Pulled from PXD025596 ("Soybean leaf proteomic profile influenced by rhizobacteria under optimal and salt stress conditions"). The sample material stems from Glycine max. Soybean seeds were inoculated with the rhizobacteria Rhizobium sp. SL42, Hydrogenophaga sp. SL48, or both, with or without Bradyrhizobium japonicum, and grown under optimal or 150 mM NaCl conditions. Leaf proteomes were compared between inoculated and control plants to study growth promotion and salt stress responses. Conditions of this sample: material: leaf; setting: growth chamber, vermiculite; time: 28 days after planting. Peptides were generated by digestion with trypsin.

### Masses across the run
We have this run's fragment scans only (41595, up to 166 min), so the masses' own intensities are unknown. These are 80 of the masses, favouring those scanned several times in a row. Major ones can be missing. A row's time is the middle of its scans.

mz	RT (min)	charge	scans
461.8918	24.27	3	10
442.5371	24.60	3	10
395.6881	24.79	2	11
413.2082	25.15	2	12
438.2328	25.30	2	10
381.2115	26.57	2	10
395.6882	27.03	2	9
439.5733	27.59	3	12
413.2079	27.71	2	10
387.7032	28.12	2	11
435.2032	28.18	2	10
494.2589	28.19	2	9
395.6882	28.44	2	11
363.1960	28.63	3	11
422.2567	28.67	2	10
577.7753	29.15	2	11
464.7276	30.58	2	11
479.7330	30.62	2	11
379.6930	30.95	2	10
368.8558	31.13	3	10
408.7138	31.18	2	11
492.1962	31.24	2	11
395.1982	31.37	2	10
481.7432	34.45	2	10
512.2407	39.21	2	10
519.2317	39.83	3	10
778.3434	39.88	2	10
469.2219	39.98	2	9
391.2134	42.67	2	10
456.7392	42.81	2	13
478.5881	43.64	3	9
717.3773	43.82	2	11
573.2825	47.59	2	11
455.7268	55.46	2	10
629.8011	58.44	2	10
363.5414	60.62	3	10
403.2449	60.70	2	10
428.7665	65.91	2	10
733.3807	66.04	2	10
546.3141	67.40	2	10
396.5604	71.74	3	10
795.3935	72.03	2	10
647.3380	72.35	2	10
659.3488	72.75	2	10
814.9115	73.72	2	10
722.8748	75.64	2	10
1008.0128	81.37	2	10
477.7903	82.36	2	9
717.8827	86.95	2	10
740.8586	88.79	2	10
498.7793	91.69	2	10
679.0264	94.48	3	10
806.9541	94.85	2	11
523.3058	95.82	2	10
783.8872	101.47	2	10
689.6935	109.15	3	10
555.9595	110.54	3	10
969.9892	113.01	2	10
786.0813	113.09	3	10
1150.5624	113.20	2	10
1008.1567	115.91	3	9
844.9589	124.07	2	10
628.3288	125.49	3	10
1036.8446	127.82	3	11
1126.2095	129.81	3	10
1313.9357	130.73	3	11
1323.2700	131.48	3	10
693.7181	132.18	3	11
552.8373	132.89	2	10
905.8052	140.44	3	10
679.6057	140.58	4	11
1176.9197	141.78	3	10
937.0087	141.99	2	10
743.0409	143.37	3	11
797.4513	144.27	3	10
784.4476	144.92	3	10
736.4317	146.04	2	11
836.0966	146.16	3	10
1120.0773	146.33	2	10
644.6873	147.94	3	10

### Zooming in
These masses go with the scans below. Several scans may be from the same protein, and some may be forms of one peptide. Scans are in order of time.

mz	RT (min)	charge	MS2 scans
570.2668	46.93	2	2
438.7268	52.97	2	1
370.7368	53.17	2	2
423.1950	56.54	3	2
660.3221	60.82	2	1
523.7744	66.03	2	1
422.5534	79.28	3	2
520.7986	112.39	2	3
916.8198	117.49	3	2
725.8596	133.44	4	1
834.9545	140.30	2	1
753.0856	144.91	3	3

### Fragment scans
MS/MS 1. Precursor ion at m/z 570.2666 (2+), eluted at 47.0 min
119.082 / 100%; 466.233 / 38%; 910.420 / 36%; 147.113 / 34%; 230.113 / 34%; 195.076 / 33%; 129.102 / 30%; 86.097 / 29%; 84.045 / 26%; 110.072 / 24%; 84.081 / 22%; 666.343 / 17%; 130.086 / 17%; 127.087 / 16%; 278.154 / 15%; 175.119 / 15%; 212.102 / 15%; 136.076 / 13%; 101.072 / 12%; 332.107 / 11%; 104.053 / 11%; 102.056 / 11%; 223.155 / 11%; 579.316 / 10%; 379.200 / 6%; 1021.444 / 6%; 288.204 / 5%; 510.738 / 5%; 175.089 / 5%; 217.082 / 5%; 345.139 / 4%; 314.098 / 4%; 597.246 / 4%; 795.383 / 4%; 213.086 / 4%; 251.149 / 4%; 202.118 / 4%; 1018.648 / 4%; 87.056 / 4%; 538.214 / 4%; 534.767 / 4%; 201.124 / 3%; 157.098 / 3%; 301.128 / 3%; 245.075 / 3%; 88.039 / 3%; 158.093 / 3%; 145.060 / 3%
Fragment assignments:
m/z 147.113: y1 +K
m/z 278.154: y2 +M
m/z 379.200: y3 +T
m/z 466.233: y4 +S
m/z 579.316: y5 +I
m/z 666.343: y6 +S
m/z 795.383: y7 +E
m/z 910.420: y8 +D
m/z 230.113: b2 +TQ
m/z 345.139: b3 +D
m/z 129.102: y1-H2O
m/z 130.086: y1-NH3
m/z 1021.444: y9-NH3
m/z 510.738: y9-H2O^2
m/z 212.102: b2-H2O
m/z 213.086: b2-NH3
m/z 202.118: a2
m/z 201.124: int SI
m/z 217.082: int ES
m/z 245.075: int DE
m/z 314.098: int DES-H2O
m/z 332.107: int DES
m/z 84.045: E-H2O immonium
m/z 84.081: K-NH3 immonium
m/z 86.097: L/I immonium
m/z 88.039: D immonium
m/z 101.072: Q immonium
m/z 102.056: E immonium
m/z 104.053: M immonium
Sequences that fit:
#1 TQDESISTMK (confident)

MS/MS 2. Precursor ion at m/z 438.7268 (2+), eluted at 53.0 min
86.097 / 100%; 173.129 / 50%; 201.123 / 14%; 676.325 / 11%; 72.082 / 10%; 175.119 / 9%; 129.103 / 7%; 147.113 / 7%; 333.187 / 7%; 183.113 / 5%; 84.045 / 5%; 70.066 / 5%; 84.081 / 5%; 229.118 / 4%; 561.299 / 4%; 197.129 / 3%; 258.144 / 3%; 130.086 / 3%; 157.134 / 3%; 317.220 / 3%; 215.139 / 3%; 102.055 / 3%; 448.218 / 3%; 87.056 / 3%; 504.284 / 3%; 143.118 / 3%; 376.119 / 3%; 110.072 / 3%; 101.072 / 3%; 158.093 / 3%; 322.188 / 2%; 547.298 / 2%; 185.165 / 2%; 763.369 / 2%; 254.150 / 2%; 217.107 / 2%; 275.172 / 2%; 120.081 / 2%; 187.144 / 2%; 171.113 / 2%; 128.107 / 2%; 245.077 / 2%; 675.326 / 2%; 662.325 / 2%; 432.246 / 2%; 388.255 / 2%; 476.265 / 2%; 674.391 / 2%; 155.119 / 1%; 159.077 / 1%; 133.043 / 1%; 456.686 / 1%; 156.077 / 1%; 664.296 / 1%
Fragment assignments:
m/z 175.119: y1 +R
m/z 333.187: y3 +AS
m/z 448.218: y4 +D
m/z 561.299: y5 +L
m/z 676.325: y6 +D
m/z 201.123: b2 +SI
m/z 158.093: y1-NH3
m/z 183.113: b2-H2O
m/z 173.129: a2
m/z 159.077: int AS
m/z 229.118: int ID
m/z 86.097: L/I immonium
Sequences that fit:
#1 SIDLDASR (likely)
#2 TVDEVWK (unlikely)
More than one sequence is compatible with the scan.

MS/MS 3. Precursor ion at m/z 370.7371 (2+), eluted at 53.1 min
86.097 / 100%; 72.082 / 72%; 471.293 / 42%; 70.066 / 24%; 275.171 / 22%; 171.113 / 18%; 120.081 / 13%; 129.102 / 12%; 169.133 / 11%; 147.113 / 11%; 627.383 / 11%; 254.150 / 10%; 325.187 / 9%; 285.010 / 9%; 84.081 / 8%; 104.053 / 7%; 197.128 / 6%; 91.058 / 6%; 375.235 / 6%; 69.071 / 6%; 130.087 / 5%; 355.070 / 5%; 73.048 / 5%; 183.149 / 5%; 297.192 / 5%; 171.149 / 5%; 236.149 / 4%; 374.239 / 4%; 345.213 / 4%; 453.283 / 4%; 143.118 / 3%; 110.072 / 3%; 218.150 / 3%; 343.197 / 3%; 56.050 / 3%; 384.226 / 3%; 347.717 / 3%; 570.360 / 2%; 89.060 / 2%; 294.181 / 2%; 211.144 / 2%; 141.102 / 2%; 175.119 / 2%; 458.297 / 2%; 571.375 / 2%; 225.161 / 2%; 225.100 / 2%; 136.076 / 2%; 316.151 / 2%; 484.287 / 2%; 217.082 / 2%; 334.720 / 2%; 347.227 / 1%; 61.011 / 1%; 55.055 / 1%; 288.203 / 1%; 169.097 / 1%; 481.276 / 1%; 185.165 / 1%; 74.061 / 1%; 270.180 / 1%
Fragment assignments:
m/z 147.113: y1 +K
m/z 218.150: y2 +A
m/z 275.171: y3 +G
m/z 374.239: y4 +V
m/z 471.293: y5 +P
m/z 236.149: y5^2
m/z 570.360: y6 +V
m/z 627.383: y7 +G
m/z 171.113: b2 +IG
m/z 270.180: b3 +V
m/z 129.102: y1-H2O
m/z 130.087: y1-NH3
m/z 143.118: a2
m/z 169.133: int VP-CO
m/z 197.128: int VP
m/z 254.150: int GVP
m/z 325.187: int PVGA
m/z 70.066: P immonium
m/z 72.082: V immonium
m/z 84.081: K-NH3 immonium
m/z 86.097: L/I immonium
Sequences that fit:
#1 IGVPVGAK (confident)

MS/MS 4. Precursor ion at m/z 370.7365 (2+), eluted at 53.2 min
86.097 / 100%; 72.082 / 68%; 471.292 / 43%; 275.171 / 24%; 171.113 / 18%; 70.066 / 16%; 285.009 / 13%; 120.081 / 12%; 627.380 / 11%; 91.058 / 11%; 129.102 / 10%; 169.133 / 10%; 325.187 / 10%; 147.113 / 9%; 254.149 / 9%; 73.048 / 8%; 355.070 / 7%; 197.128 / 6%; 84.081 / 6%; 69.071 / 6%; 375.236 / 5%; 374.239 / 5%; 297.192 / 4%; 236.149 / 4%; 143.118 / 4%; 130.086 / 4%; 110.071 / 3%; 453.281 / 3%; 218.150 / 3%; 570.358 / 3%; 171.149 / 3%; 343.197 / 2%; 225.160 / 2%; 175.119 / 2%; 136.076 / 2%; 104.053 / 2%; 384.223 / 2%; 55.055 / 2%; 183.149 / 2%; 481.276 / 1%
Same precursor as scan 3 and at about the same time. Shared peaks include that scan's y1, y2, y3, y4, y5, y5^2, y6 and y7.
Fragment assignments:
m/z 147.113: y1 +K
m/z 218.150: y2 +A
m/z 275.171: y3 +G
m/z 374.239: y4 +V
m/z 471.292: y5 +P
m/z 236.149: y5^2
m/z 570.358: y6 +V
m/z 627.380: y7 +G
m/z 171.113: b2 +IG
m/z 129.102: y1-H2O
m/z 130.086: y1-NH3
m/z 143.118: a2
m/z 169.133: int VP-CO
m/z 197.128: int VP
m/z 254.149: int GVP
m/z 325.187: int PVGA
m/z 70.066: P immonium
m/z 72.082: V immonium
m/z 84.081: K-NH3 immonium
m/z 86.097: L/I immonium
Sequences that fit:
#1 IGVPVGAK (confident)

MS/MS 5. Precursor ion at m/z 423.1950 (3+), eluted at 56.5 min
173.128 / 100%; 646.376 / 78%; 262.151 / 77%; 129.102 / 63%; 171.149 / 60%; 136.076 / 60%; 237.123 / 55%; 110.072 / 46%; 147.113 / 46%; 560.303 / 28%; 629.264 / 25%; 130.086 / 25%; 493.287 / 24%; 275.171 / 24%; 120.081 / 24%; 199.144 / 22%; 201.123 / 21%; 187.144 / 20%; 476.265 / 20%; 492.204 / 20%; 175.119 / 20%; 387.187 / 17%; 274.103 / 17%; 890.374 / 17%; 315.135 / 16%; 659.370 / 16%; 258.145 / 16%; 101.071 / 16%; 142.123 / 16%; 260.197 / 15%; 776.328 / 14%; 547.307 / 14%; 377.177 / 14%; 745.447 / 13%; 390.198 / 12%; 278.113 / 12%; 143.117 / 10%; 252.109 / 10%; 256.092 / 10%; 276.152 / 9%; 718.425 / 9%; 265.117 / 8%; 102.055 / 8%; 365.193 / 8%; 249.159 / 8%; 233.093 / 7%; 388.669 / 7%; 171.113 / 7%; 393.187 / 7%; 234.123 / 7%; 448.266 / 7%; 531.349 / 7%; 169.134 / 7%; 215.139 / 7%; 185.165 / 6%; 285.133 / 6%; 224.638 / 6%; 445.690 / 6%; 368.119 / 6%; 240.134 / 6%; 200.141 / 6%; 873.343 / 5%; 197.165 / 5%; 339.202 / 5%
Fragment assignments:
m/z 175.119: y1 +R
m/z 262.151: y2 +S
m/z 377.177: y3 +D
m/z 492.204: y4 +D
m/z 629.264: y5 +H
m/z 315.135: y5^2
m/z 776.328: y6 +F
m/z 388.669: y6^2
m/z 890.374: y7 +N
m/z 445.690: y7^2
m/z 215.139: b2 +IT
m/z 873.343: y7-NH3
m/z 187.144: a2
m/z 368.119: int HDD
m/z 110.072: H immonium
m/z 120.081: F immonium
m/z 136.076: Y immonium
Sequences that fit:
#1 ITYNFHDDSR (confident)
Further peaks fit a co-eluting peptide: KINHLVGLDGAK [z=3] - y1 147.113, y3 275.171, y4 390.198, b4 493.287, y6 560.303, y7 659.370

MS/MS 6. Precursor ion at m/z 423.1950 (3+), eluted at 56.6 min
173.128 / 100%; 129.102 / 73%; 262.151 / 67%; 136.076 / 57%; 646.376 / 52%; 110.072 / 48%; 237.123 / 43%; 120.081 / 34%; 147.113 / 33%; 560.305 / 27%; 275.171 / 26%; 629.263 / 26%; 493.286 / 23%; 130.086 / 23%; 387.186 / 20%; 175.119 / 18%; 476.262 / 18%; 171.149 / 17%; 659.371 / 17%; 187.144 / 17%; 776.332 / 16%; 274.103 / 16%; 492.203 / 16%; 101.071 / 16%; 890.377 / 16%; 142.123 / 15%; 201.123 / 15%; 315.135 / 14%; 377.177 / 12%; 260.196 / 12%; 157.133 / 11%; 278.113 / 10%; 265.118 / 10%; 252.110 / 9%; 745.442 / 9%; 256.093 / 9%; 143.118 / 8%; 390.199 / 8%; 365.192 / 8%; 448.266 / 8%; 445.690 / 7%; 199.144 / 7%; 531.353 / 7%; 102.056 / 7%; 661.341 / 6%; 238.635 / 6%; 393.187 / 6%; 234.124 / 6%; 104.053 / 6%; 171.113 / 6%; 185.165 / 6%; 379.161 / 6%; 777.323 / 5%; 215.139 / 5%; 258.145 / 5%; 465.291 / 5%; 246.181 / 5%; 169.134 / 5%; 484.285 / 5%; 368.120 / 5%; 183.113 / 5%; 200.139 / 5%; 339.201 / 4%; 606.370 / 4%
Same precursor as scan 5 and at about the same time. Shared peaks include that scan's y2, y3, y4, y5, y5^2, y6, y7 and y7^2.
Fragment assignments:
m/z 175.119: y1 +R
m/z 262.151: y2 +S
m/z 377.177: y3 +D
m/z 492.203: y4 +D
m/z 629.263: y5 +H
m/z 315.135: y5^2
m/z 776.332: y6 +F
m/z 890.377: y7 +N
m/z 445.690: y7^2
m/z 215.139: b2 +IT
m/z 187.144: a2
m/z 368.120: int HDD
m/z 379.161: int TYN
m/z 110.072: H immonium
m/z 120.081: F immonium
m/z 136.076: Y immonium
Sequences that fit:
#1 ITYNFHDDSR (confident)
Further peaks fit a co-eluting peptide: KINHLVGLDGAK [z=3] - y1 147.113, y3 275.171, y4 390.199, b4 493.286, y6 560.305, b5 606.370, y7 659.371

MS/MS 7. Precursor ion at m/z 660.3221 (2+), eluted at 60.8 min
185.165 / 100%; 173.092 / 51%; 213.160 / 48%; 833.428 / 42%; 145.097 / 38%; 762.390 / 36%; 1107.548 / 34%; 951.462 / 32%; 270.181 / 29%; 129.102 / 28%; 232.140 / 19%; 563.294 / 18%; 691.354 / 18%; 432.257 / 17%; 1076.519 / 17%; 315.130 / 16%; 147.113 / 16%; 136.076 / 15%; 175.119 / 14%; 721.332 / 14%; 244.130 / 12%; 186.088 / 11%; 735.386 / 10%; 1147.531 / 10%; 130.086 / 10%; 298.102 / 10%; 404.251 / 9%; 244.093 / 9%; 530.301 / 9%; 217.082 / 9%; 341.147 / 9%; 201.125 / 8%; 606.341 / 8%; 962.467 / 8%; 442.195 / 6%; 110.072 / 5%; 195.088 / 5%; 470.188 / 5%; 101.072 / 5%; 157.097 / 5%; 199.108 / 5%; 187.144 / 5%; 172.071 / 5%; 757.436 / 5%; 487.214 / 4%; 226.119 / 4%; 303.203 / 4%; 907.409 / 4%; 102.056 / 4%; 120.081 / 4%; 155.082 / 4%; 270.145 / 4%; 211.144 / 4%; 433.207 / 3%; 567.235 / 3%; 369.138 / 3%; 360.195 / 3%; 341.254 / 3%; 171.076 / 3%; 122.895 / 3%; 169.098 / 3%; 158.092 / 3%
Fragment assignments:
m/z 175.119: y1 +R
m/z 232.140: y2 +G
m/z 432.257: y4 +SI
m/z 563.294: y5 +M
m/z 691.354: y6 +Q
m/z 762.390: y7 +A
m/z 833.428: y8 +A
m/z 962.467: y9 +E
m/z 1076.519: y10 +N
m/z 173.092: b2 +TA
m/z 244.130: b3 +A
m/z 487.214: b5 +NE
m/z 158.092: y1-NH3
m/z 155.082: b2-H2O
m/z 226.119: b3-H2O
m/z 341.147: b4-NH3
m/z 470.188: b5-NH3
m/z 145.097: a2
m/z 315.130: int ANE
m/z 101.072: Q immonium
m/z 102.056: E immonium
Sequences that fit:
#1 TAANEAAQMSIGR (confident)

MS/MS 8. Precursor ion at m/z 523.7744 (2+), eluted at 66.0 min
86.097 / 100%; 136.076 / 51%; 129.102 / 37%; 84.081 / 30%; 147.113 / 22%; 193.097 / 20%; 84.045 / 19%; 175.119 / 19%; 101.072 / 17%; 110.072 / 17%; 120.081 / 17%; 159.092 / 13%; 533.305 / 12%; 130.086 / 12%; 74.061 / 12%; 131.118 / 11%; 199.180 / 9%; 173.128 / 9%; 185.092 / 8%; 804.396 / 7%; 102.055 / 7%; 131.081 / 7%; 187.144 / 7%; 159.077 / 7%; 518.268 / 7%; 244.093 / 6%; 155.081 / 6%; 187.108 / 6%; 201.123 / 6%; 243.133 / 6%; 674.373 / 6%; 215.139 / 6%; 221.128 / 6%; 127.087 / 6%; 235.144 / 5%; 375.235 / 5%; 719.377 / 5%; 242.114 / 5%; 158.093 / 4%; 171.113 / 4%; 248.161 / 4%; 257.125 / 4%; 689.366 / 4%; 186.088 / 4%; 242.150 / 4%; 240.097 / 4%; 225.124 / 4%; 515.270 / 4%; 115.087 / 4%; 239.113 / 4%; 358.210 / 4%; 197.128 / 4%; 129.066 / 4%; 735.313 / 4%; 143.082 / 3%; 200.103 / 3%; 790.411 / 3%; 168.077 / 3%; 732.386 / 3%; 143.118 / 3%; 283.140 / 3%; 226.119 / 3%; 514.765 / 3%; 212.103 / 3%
Fragment assignments:
m/z 175.119: y1 +R
m/z 375.235: y3 +SL
m/z 533.305: y5 +GT
m/z 719.377: y6 +W
m/z 186.088: b2 +QG
m/z 257.125: b3 +A
m/z 358.210: y3-NH3
m/z 168.077: b2-H2O
m/z 239.113: b3-H2O
m/z 240.097: b3-NH3
m/z 101.072: a1
m/z 158.093: a2
m/z 514.765: parent-H2O^2
m/z 200.103: int GAA
m/z 74.061: T immonium
m/z 84.045: Q-NH3 immonium
m/z 86.097: L/I immonium
m/z 159.092: W immonium
Sequences that fit:
#1 QGAAWGTSLR (confident)

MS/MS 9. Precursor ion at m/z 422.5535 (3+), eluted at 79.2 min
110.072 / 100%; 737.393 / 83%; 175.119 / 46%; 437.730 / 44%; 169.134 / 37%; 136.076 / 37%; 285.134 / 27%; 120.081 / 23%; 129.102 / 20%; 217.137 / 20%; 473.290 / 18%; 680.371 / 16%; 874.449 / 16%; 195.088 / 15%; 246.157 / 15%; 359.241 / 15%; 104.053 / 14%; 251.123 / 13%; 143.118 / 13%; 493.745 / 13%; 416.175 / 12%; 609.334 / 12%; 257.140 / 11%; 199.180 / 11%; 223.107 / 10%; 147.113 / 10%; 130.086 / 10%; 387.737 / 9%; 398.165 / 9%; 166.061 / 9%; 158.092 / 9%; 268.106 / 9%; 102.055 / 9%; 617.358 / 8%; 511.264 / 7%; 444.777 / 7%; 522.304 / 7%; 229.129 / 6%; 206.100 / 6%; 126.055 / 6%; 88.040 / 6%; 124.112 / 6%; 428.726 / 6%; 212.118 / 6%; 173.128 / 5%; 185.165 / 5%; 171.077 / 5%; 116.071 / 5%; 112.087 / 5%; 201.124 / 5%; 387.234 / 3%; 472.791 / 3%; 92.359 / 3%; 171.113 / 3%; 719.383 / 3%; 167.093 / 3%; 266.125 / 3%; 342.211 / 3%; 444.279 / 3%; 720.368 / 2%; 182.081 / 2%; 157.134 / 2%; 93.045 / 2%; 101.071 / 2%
Fragment assignments:
m/z 175.119: y1 +R
m/z 246.157: y2 +A
m/z 359.241: y3 +L
m/z 522.304: y4 +Y
m/z 609.334: y5 +S
m/z 680.371: y6 +A
m/z 737.393: y7 +G
m/z 874.449: y8 +H
m/z 437.730: y8^2
m/z 511.264: y9^2 +F
m/z 158.092: y1-NH3
m/z 229.129: y2-NH3
m/z 342.211: y3-NH3
m/z 719.383: y7-H2O
m/z 720.368: y7-NH3
m/z 428.726: y8-H2O^2
m/z 217.137: a2
m/z 167.093: int HG-CO
m/z 195.088: int HG
m/z 257.140: int FH-CO
m/z 266.125: int HGA
m/z 285.134: int FH
m/z 416.175: int MFH
m/z 104.053: M immonium
m/z 110.072: H immonium
m/z 112.087: R-NH3 immonium
m/z 120.081: F immonium
m/z 136.076: Y immonium
Sequences that fit:
#1 IMFHGASYLAR (confident)

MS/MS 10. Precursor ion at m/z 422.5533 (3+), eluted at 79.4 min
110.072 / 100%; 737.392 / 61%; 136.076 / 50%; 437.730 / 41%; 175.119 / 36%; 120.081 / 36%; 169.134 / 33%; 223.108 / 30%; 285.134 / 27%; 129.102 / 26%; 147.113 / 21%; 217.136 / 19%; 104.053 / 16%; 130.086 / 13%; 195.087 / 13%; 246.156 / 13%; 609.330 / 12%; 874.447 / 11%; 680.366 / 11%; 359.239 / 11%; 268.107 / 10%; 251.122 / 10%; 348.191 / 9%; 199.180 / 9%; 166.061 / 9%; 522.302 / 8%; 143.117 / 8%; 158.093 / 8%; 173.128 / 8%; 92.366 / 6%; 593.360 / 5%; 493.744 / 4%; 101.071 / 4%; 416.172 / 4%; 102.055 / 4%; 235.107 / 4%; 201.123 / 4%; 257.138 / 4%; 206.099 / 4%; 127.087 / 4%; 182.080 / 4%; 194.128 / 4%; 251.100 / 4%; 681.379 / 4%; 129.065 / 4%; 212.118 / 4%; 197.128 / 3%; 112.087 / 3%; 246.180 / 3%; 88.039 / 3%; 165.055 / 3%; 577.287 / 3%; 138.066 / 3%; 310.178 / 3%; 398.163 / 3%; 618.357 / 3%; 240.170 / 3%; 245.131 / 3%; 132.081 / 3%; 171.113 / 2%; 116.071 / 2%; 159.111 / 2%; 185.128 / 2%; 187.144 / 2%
Same precursor as scan 9 and at about the same time. Shared peaks include that scan's y2, y3, y4, y5, y6, y7, y8 and y8^2.
Fragment assignments:
m/z 175.119: y1 +R
m/z 246.156: y2 +A
m/z 359.239: y3 +L
m/z 522.302: y4 +Y
m/z 609.330: y5 +S
m/z 680.366: y6 +A
m/z 737.392: y7 +G
m/z 874.447: y8 +H
m/z 437.730: y8^2
m/z 245.131: b2 +IM
m/z 158.093: y1-NH3
m/z 217.136: a2
m/z 101.071: int GA-CO
m/z 129.065: int GA
m/z 185.128: int LA
m/z 195.087: int HG
m/z 223.108: int SY-CO
m/z 251.100: int SY
m/z 257.138: int FH-CO
m/z 285.134: int FH
m/z 348.191: int YLA
m/z 416.172: int MFH
m/z 104.053: M immonium
m/z 110.072: H immonium
m/z 112.087: R-NH3 immonium
m/z 120.081: F immonium
m/z 136.076: Y immonium
Sequences that fit:
#1 IMFHGASYLAR (confident)

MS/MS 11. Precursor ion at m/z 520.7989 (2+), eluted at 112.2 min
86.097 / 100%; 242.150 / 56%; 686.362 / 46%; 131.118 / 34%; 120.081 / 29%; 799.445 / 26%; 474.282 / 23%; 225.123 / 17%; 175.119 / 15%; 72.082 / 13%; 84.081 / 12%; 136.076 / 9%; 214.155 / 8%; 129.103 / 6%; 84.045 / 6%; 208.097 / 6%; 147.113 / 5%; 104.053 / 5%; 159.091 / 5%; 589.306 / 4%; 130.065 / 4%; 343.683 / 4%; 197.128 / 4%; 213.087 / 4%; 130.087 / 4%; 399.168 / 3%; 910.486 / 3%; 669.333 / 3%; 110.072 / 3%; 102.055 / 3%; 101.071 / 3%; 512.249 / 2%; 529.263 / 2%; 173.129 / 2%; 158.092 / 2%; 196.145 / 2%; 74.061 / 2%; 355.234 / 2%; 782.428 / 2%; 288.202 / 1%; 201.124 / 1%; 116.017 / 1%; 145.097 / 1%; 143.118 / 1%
Fragment assignments:
m/z 175.119: y1 +R
m/z 288.202: y2 +L
m/z 474.282: y3 +W
m/z 589.306: y4 +D
m/z 686.362: y5 +P
m/z 343.683: y5^2
m/z 799.445: y6 +L
m/z 242.150: b2 +LQ
m/z 355.234: b3 +L
m/z 158.092: y1-NH3
m/z 669.333: y5-NH3
m/z 910.486: y7-NH3
m/z 225.123: b2-NH3
m/z 214.155: a2
m/z 213.087: int PD
m/z 399.168: int PDW
m/z 512.249: int LPDW
m/z 84.045: Q-NH3 immonium
m/z 86.097: L/I immonium
m/z 101.071: Q immonium
m/z 159.091: W immonium
Sequences that fit:
#1 LQLPDWLR (confident)

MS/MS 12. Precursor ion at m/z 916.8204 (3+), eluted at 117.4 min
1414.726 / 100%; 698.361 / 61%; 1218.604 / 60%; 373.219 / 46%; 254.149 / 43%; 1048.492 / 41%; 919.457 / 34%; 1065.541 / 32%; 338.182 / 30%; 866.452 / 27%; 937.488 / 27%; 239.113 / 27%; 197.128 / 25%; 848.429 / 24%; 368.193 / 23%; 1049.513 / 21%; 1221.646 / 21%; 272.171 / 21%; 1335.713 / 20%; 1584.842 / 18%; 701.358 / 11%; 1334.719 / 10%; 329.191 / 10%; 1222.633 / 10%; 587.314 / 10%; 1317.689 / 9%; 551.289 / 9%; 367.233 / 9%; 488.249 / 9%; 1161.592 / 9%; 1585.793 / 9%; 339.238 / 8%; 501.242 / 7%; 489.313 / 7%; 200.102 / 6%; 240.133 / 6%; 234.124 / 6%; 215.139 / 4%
Fragment assignments:
m/z 272.171: y2 +PR
m/z 373.219: y3 +T
m/z 488.249: y4 +D
m/z 587.314: y5 +V
m/z 701.358: y6 +N
m/z 848.429: y7 +F
m/z 919.457: y8 +A
m/z 1048.492: y9 +E
m/z 1161.592: y10 +I
m/z 1218.604: y11 +G
m/z 1317.689: y12 +V
m/z 1414.726: y13 +P
m/z 1584.842: y15 +GL
m/z 239.113: b2 +TH
m/z 338.182: b3 +V
m/z 551.289: b5 +VN
m/z 698.361: b6 +F
m/z 866.452: b8 +PA
m/z 937.488: b9 +A
m/z 1065.541: b10 +Q
m/z 1221.646: b12 +VG
m/z 1334.719: b13 +L
m/z 197.128: int PV
m/z 200.102: int AQ
m/z 240.133: int PAA
m/z 254.149: int PVG
m/z 367.233: int VGLP
m/z 368.193: int PAAQ
Sequences that fit:
#1 THVVNFPAAQVGLPVGIEAFNVDTPR (confident)

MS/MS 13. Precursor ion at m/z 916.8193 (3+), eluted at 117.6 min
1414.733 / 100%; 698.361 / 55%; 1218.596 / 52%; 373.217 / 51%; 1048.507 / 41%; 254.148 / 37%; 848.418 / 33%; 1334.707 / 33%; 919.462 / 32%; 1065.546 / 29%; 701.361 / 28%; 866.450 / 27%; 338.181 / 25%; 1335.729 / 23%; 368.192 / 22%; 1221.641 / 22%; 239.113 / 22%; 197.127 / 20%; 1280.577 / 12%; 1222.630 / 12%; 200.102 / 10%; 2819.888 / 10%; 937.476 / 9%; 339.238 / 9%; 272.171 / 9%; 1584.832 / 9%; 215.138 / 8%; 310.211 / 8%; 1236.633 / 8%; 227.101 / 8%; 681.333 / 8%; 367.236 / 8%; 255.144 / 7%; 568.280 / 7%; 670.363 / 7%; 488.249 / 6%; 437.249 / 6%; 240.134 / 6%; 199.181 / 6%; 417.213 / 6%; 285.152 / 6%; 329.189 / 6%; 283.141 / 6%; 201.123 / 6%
Same precursor as scan 12 and at about the same time. The peaks in common include scan 12's y4, y6, y7, y8, y9, y11, y13 and y15.
Fragment assignments:
m/z 272.171: y2 +PR
m/z 373.217: y3 +T
m/z 488.249: y4 +D
m/z 701.361: y6 +NV
m/z 848.418: y7 +F
m/z 919.462: y8 +A
m/z 1048.507: y9 +E
m/z 1218.596: y11 +GI
m/z 1414.733: y13 +PV
m/z 1584.832: y15 +GL
m/z 239.113: b2 +TH
m/z 338.181: b3 +V
m/z 437.249: b4 +V
m/z 698.361: b6 +NF
m/z 866.450: b8 +PA
m/z 937.476: b9 +A
m/z 1065.546: b10 +Q
m/z 1221.641: b12 +VG
m/z 1334.707: b13 +L
m/z 255.144: y2-NH3
m/z 285.152: y5-H2O^2
m/z 681.333: b6-NH3
m/z 670.363: a6
m/z 197.127: int PV
m/z 200.102: int AQ
m/z 240.134: int PAA
m/z 254.148: int PVG
m/z 310.211: int LPV
m/z 367.236: int VGLP
m/z 368.192: int PAAQ
Sequences that fit:
#1 THVVNFPAAQVGLPVGIEAFNVDTPR (confident)

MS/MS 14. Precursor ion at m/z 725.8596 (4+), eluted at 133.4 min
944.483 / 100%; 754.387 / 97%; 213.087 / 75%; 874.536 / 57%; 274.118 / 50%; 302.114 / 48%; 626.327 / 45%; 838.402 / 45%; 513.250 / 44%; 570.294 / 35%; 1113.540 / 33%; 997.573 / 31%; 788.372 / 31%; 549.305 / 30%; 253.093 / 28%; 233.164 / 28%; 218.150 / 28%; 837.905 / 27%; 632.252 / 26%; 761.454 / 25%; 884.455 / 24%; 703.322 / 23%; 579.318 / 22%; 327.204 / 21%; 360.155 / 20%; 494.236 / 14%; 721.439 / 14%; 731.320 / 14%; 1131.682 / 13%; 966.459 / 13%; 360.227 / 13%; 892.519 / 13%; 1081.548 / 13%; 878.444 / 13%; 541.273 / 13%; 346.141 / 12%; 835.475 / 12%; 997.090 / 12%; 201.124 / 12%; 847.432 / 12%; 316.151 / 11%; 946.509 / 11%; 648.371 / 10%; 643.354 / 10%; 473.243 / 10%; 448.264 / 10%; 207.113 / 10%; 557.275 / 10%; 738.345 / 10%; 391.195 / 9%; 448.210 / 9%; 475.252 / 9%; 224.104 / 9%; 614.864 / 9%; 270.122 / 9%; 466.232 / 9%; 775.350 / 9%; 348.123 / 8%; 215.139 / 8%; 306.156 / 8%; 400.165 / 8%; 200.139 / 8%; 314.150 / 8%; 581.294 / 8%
Fragment assignments:
m/z 218.150: y2 +AK
m/z 360.227: y4 +AA
m/z 475.252: y5 +D
m/z 847.432: y8 +WSV
m/z 944.483: y9 +P
m/z 1081.548: y10 +H
m/z 541.273: y10^2
m/z 788.372: y14^2
m/z 837.905: y15^2 +V
m/z 513.250: b4
m/z 626.327: b5 +L
m/z 754.387: b6 +Q
m/z 966.459: b8 +PD
m/z 1113.540: b9 +F
m/z 557.275: b9^2
m/z 200.139: y2-H2O
m/z 201.124: y2-NH3
m/z 233.164: a2
m/z 316.151: int VTD
m/z 348.123: int TDM
m/z 360.155: int PDF
m/z 400.165: int FHD
m/z 473.243: int PDFI
m/z 494.236: int HDLQ
m/z 838.402: y15^2 isotope
Sequences that fit:
#1 LFHDLQPDFIVTDMFHPWSVDAAAK (confident)

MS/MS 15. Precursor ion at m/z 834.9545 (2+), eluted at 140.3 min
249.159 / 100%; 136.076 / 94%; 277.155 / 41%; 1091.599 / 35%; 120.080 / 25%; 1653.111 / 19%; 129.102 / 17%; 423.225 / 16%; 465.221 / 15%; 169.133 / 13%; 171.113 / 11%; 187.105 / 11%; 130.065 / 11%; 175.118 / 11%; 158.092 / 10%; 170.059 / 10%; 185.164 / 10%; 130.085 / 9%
Fragment assignments:
m/z 423.225: y3 +FEK
m/z 1091.599: y9
m/z 277.155: b2 +IY
m/z 465.221: b4 +MG
m/z 129.102: y1-H2O
m/z 130.085: y1-NH3
m/z 249.159: a2
m/z 171.113: int GL
m/z 120.080: F immonium
m/z 136.076: Y immonium
Sequences that fit:
#1 IYMGLSLLQQVFEK (probable)

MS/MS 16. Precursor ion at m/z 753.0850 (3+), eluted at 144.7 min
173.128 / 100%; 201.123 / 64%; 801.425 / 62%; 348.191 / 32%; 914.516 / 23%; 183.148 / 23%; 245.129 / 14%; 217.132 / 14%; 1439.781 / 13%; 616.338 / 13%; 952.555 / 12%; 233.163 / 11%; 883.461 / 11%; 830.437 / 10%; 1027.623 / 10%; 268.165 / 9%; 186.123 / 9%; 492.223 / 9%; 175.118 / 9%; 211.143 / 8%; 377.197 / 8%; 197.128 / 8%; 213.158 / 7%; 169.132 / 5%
Fragment assignments:
m/z 175.118: y1 +R
m/z 377.197: y3 +MA
m/z 492.223: y4 +D
m/z 801.425: y7 +PLV
m/z 914.516: y8 +I
m/z 1439.781: y13
m/z 201.123: b2 +SI
m/z 348.191: b3 +F
m/z 173.128: a2
m/z 183.148: int LP-CO
m/z 211.143: int LP
m/z 213.158: int LV
m/z 217.132: int PF-CO
m/z 245.129: int PF
Sequences that fit:
#1 SIFLPFLSTSHIIPLVDMAR (probable)

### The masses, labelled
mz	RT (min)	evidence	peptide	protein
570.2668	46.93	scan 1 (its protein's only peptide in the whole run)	TQDESISTMK	Purple acid phosphatase (G0T437) (rests on one peptide)
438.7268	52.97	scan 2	SIDLDASR (uncertain)	GmSGT2, if the peptide is right
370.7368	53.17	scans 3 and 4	IGVPVGAK	GmSGT2
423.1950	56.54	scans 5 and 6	ITYNFHDDSR	Eukaryotic translation initiation factor isoform 4E (C6TKG0)
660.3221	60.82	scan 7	TAANEAAQMSIGR	Eukaryotic translation initiation factor isoform 4E (C6TKG0)
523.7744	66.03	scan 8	QGAAWGTSLR	Eukaryotic translation initiation factor isoform 4E (C6TKG0)
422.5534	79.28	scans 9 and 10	IMFHGASYLAR	GmSGT2
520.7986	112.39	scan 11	LQLPDWLR	GmSGT2
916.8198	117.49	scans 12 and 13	THVVNFPAAQVGLPVGIEAFNVDTPR	GmSGT2
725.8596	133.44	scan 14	LFHDLQPDFIVTDMFHPWSVDAAAK	GmSGT2
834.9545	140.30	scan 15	IYMGLSLLQQVFEK	GmSGT2
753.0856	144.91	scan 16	SIFLPFLSTSHIIPLVDMAR	GmSGT2

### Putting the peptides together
- Scans 3, 4, 9, 10, 11, 12, 13, 14, 15 and 16: 7 peptides of Soyasapogenol B glucuronide galactosyltransferase (GmSGT2, D4Q9Z4). These scans cover residues 10-29, 66-91, 97-135, 141-151, 187-194 and 405-412 of its 495 residues. Scan 2 may belong here too.
- Scans 5, 6, 7 and 8: 3 peptides of Eukaryotic translation initiation factor isoform 4E (LOC100781892, C6TKG0). These scans cover residues 41-50, 156-168 and 180-189 of its 200 residues.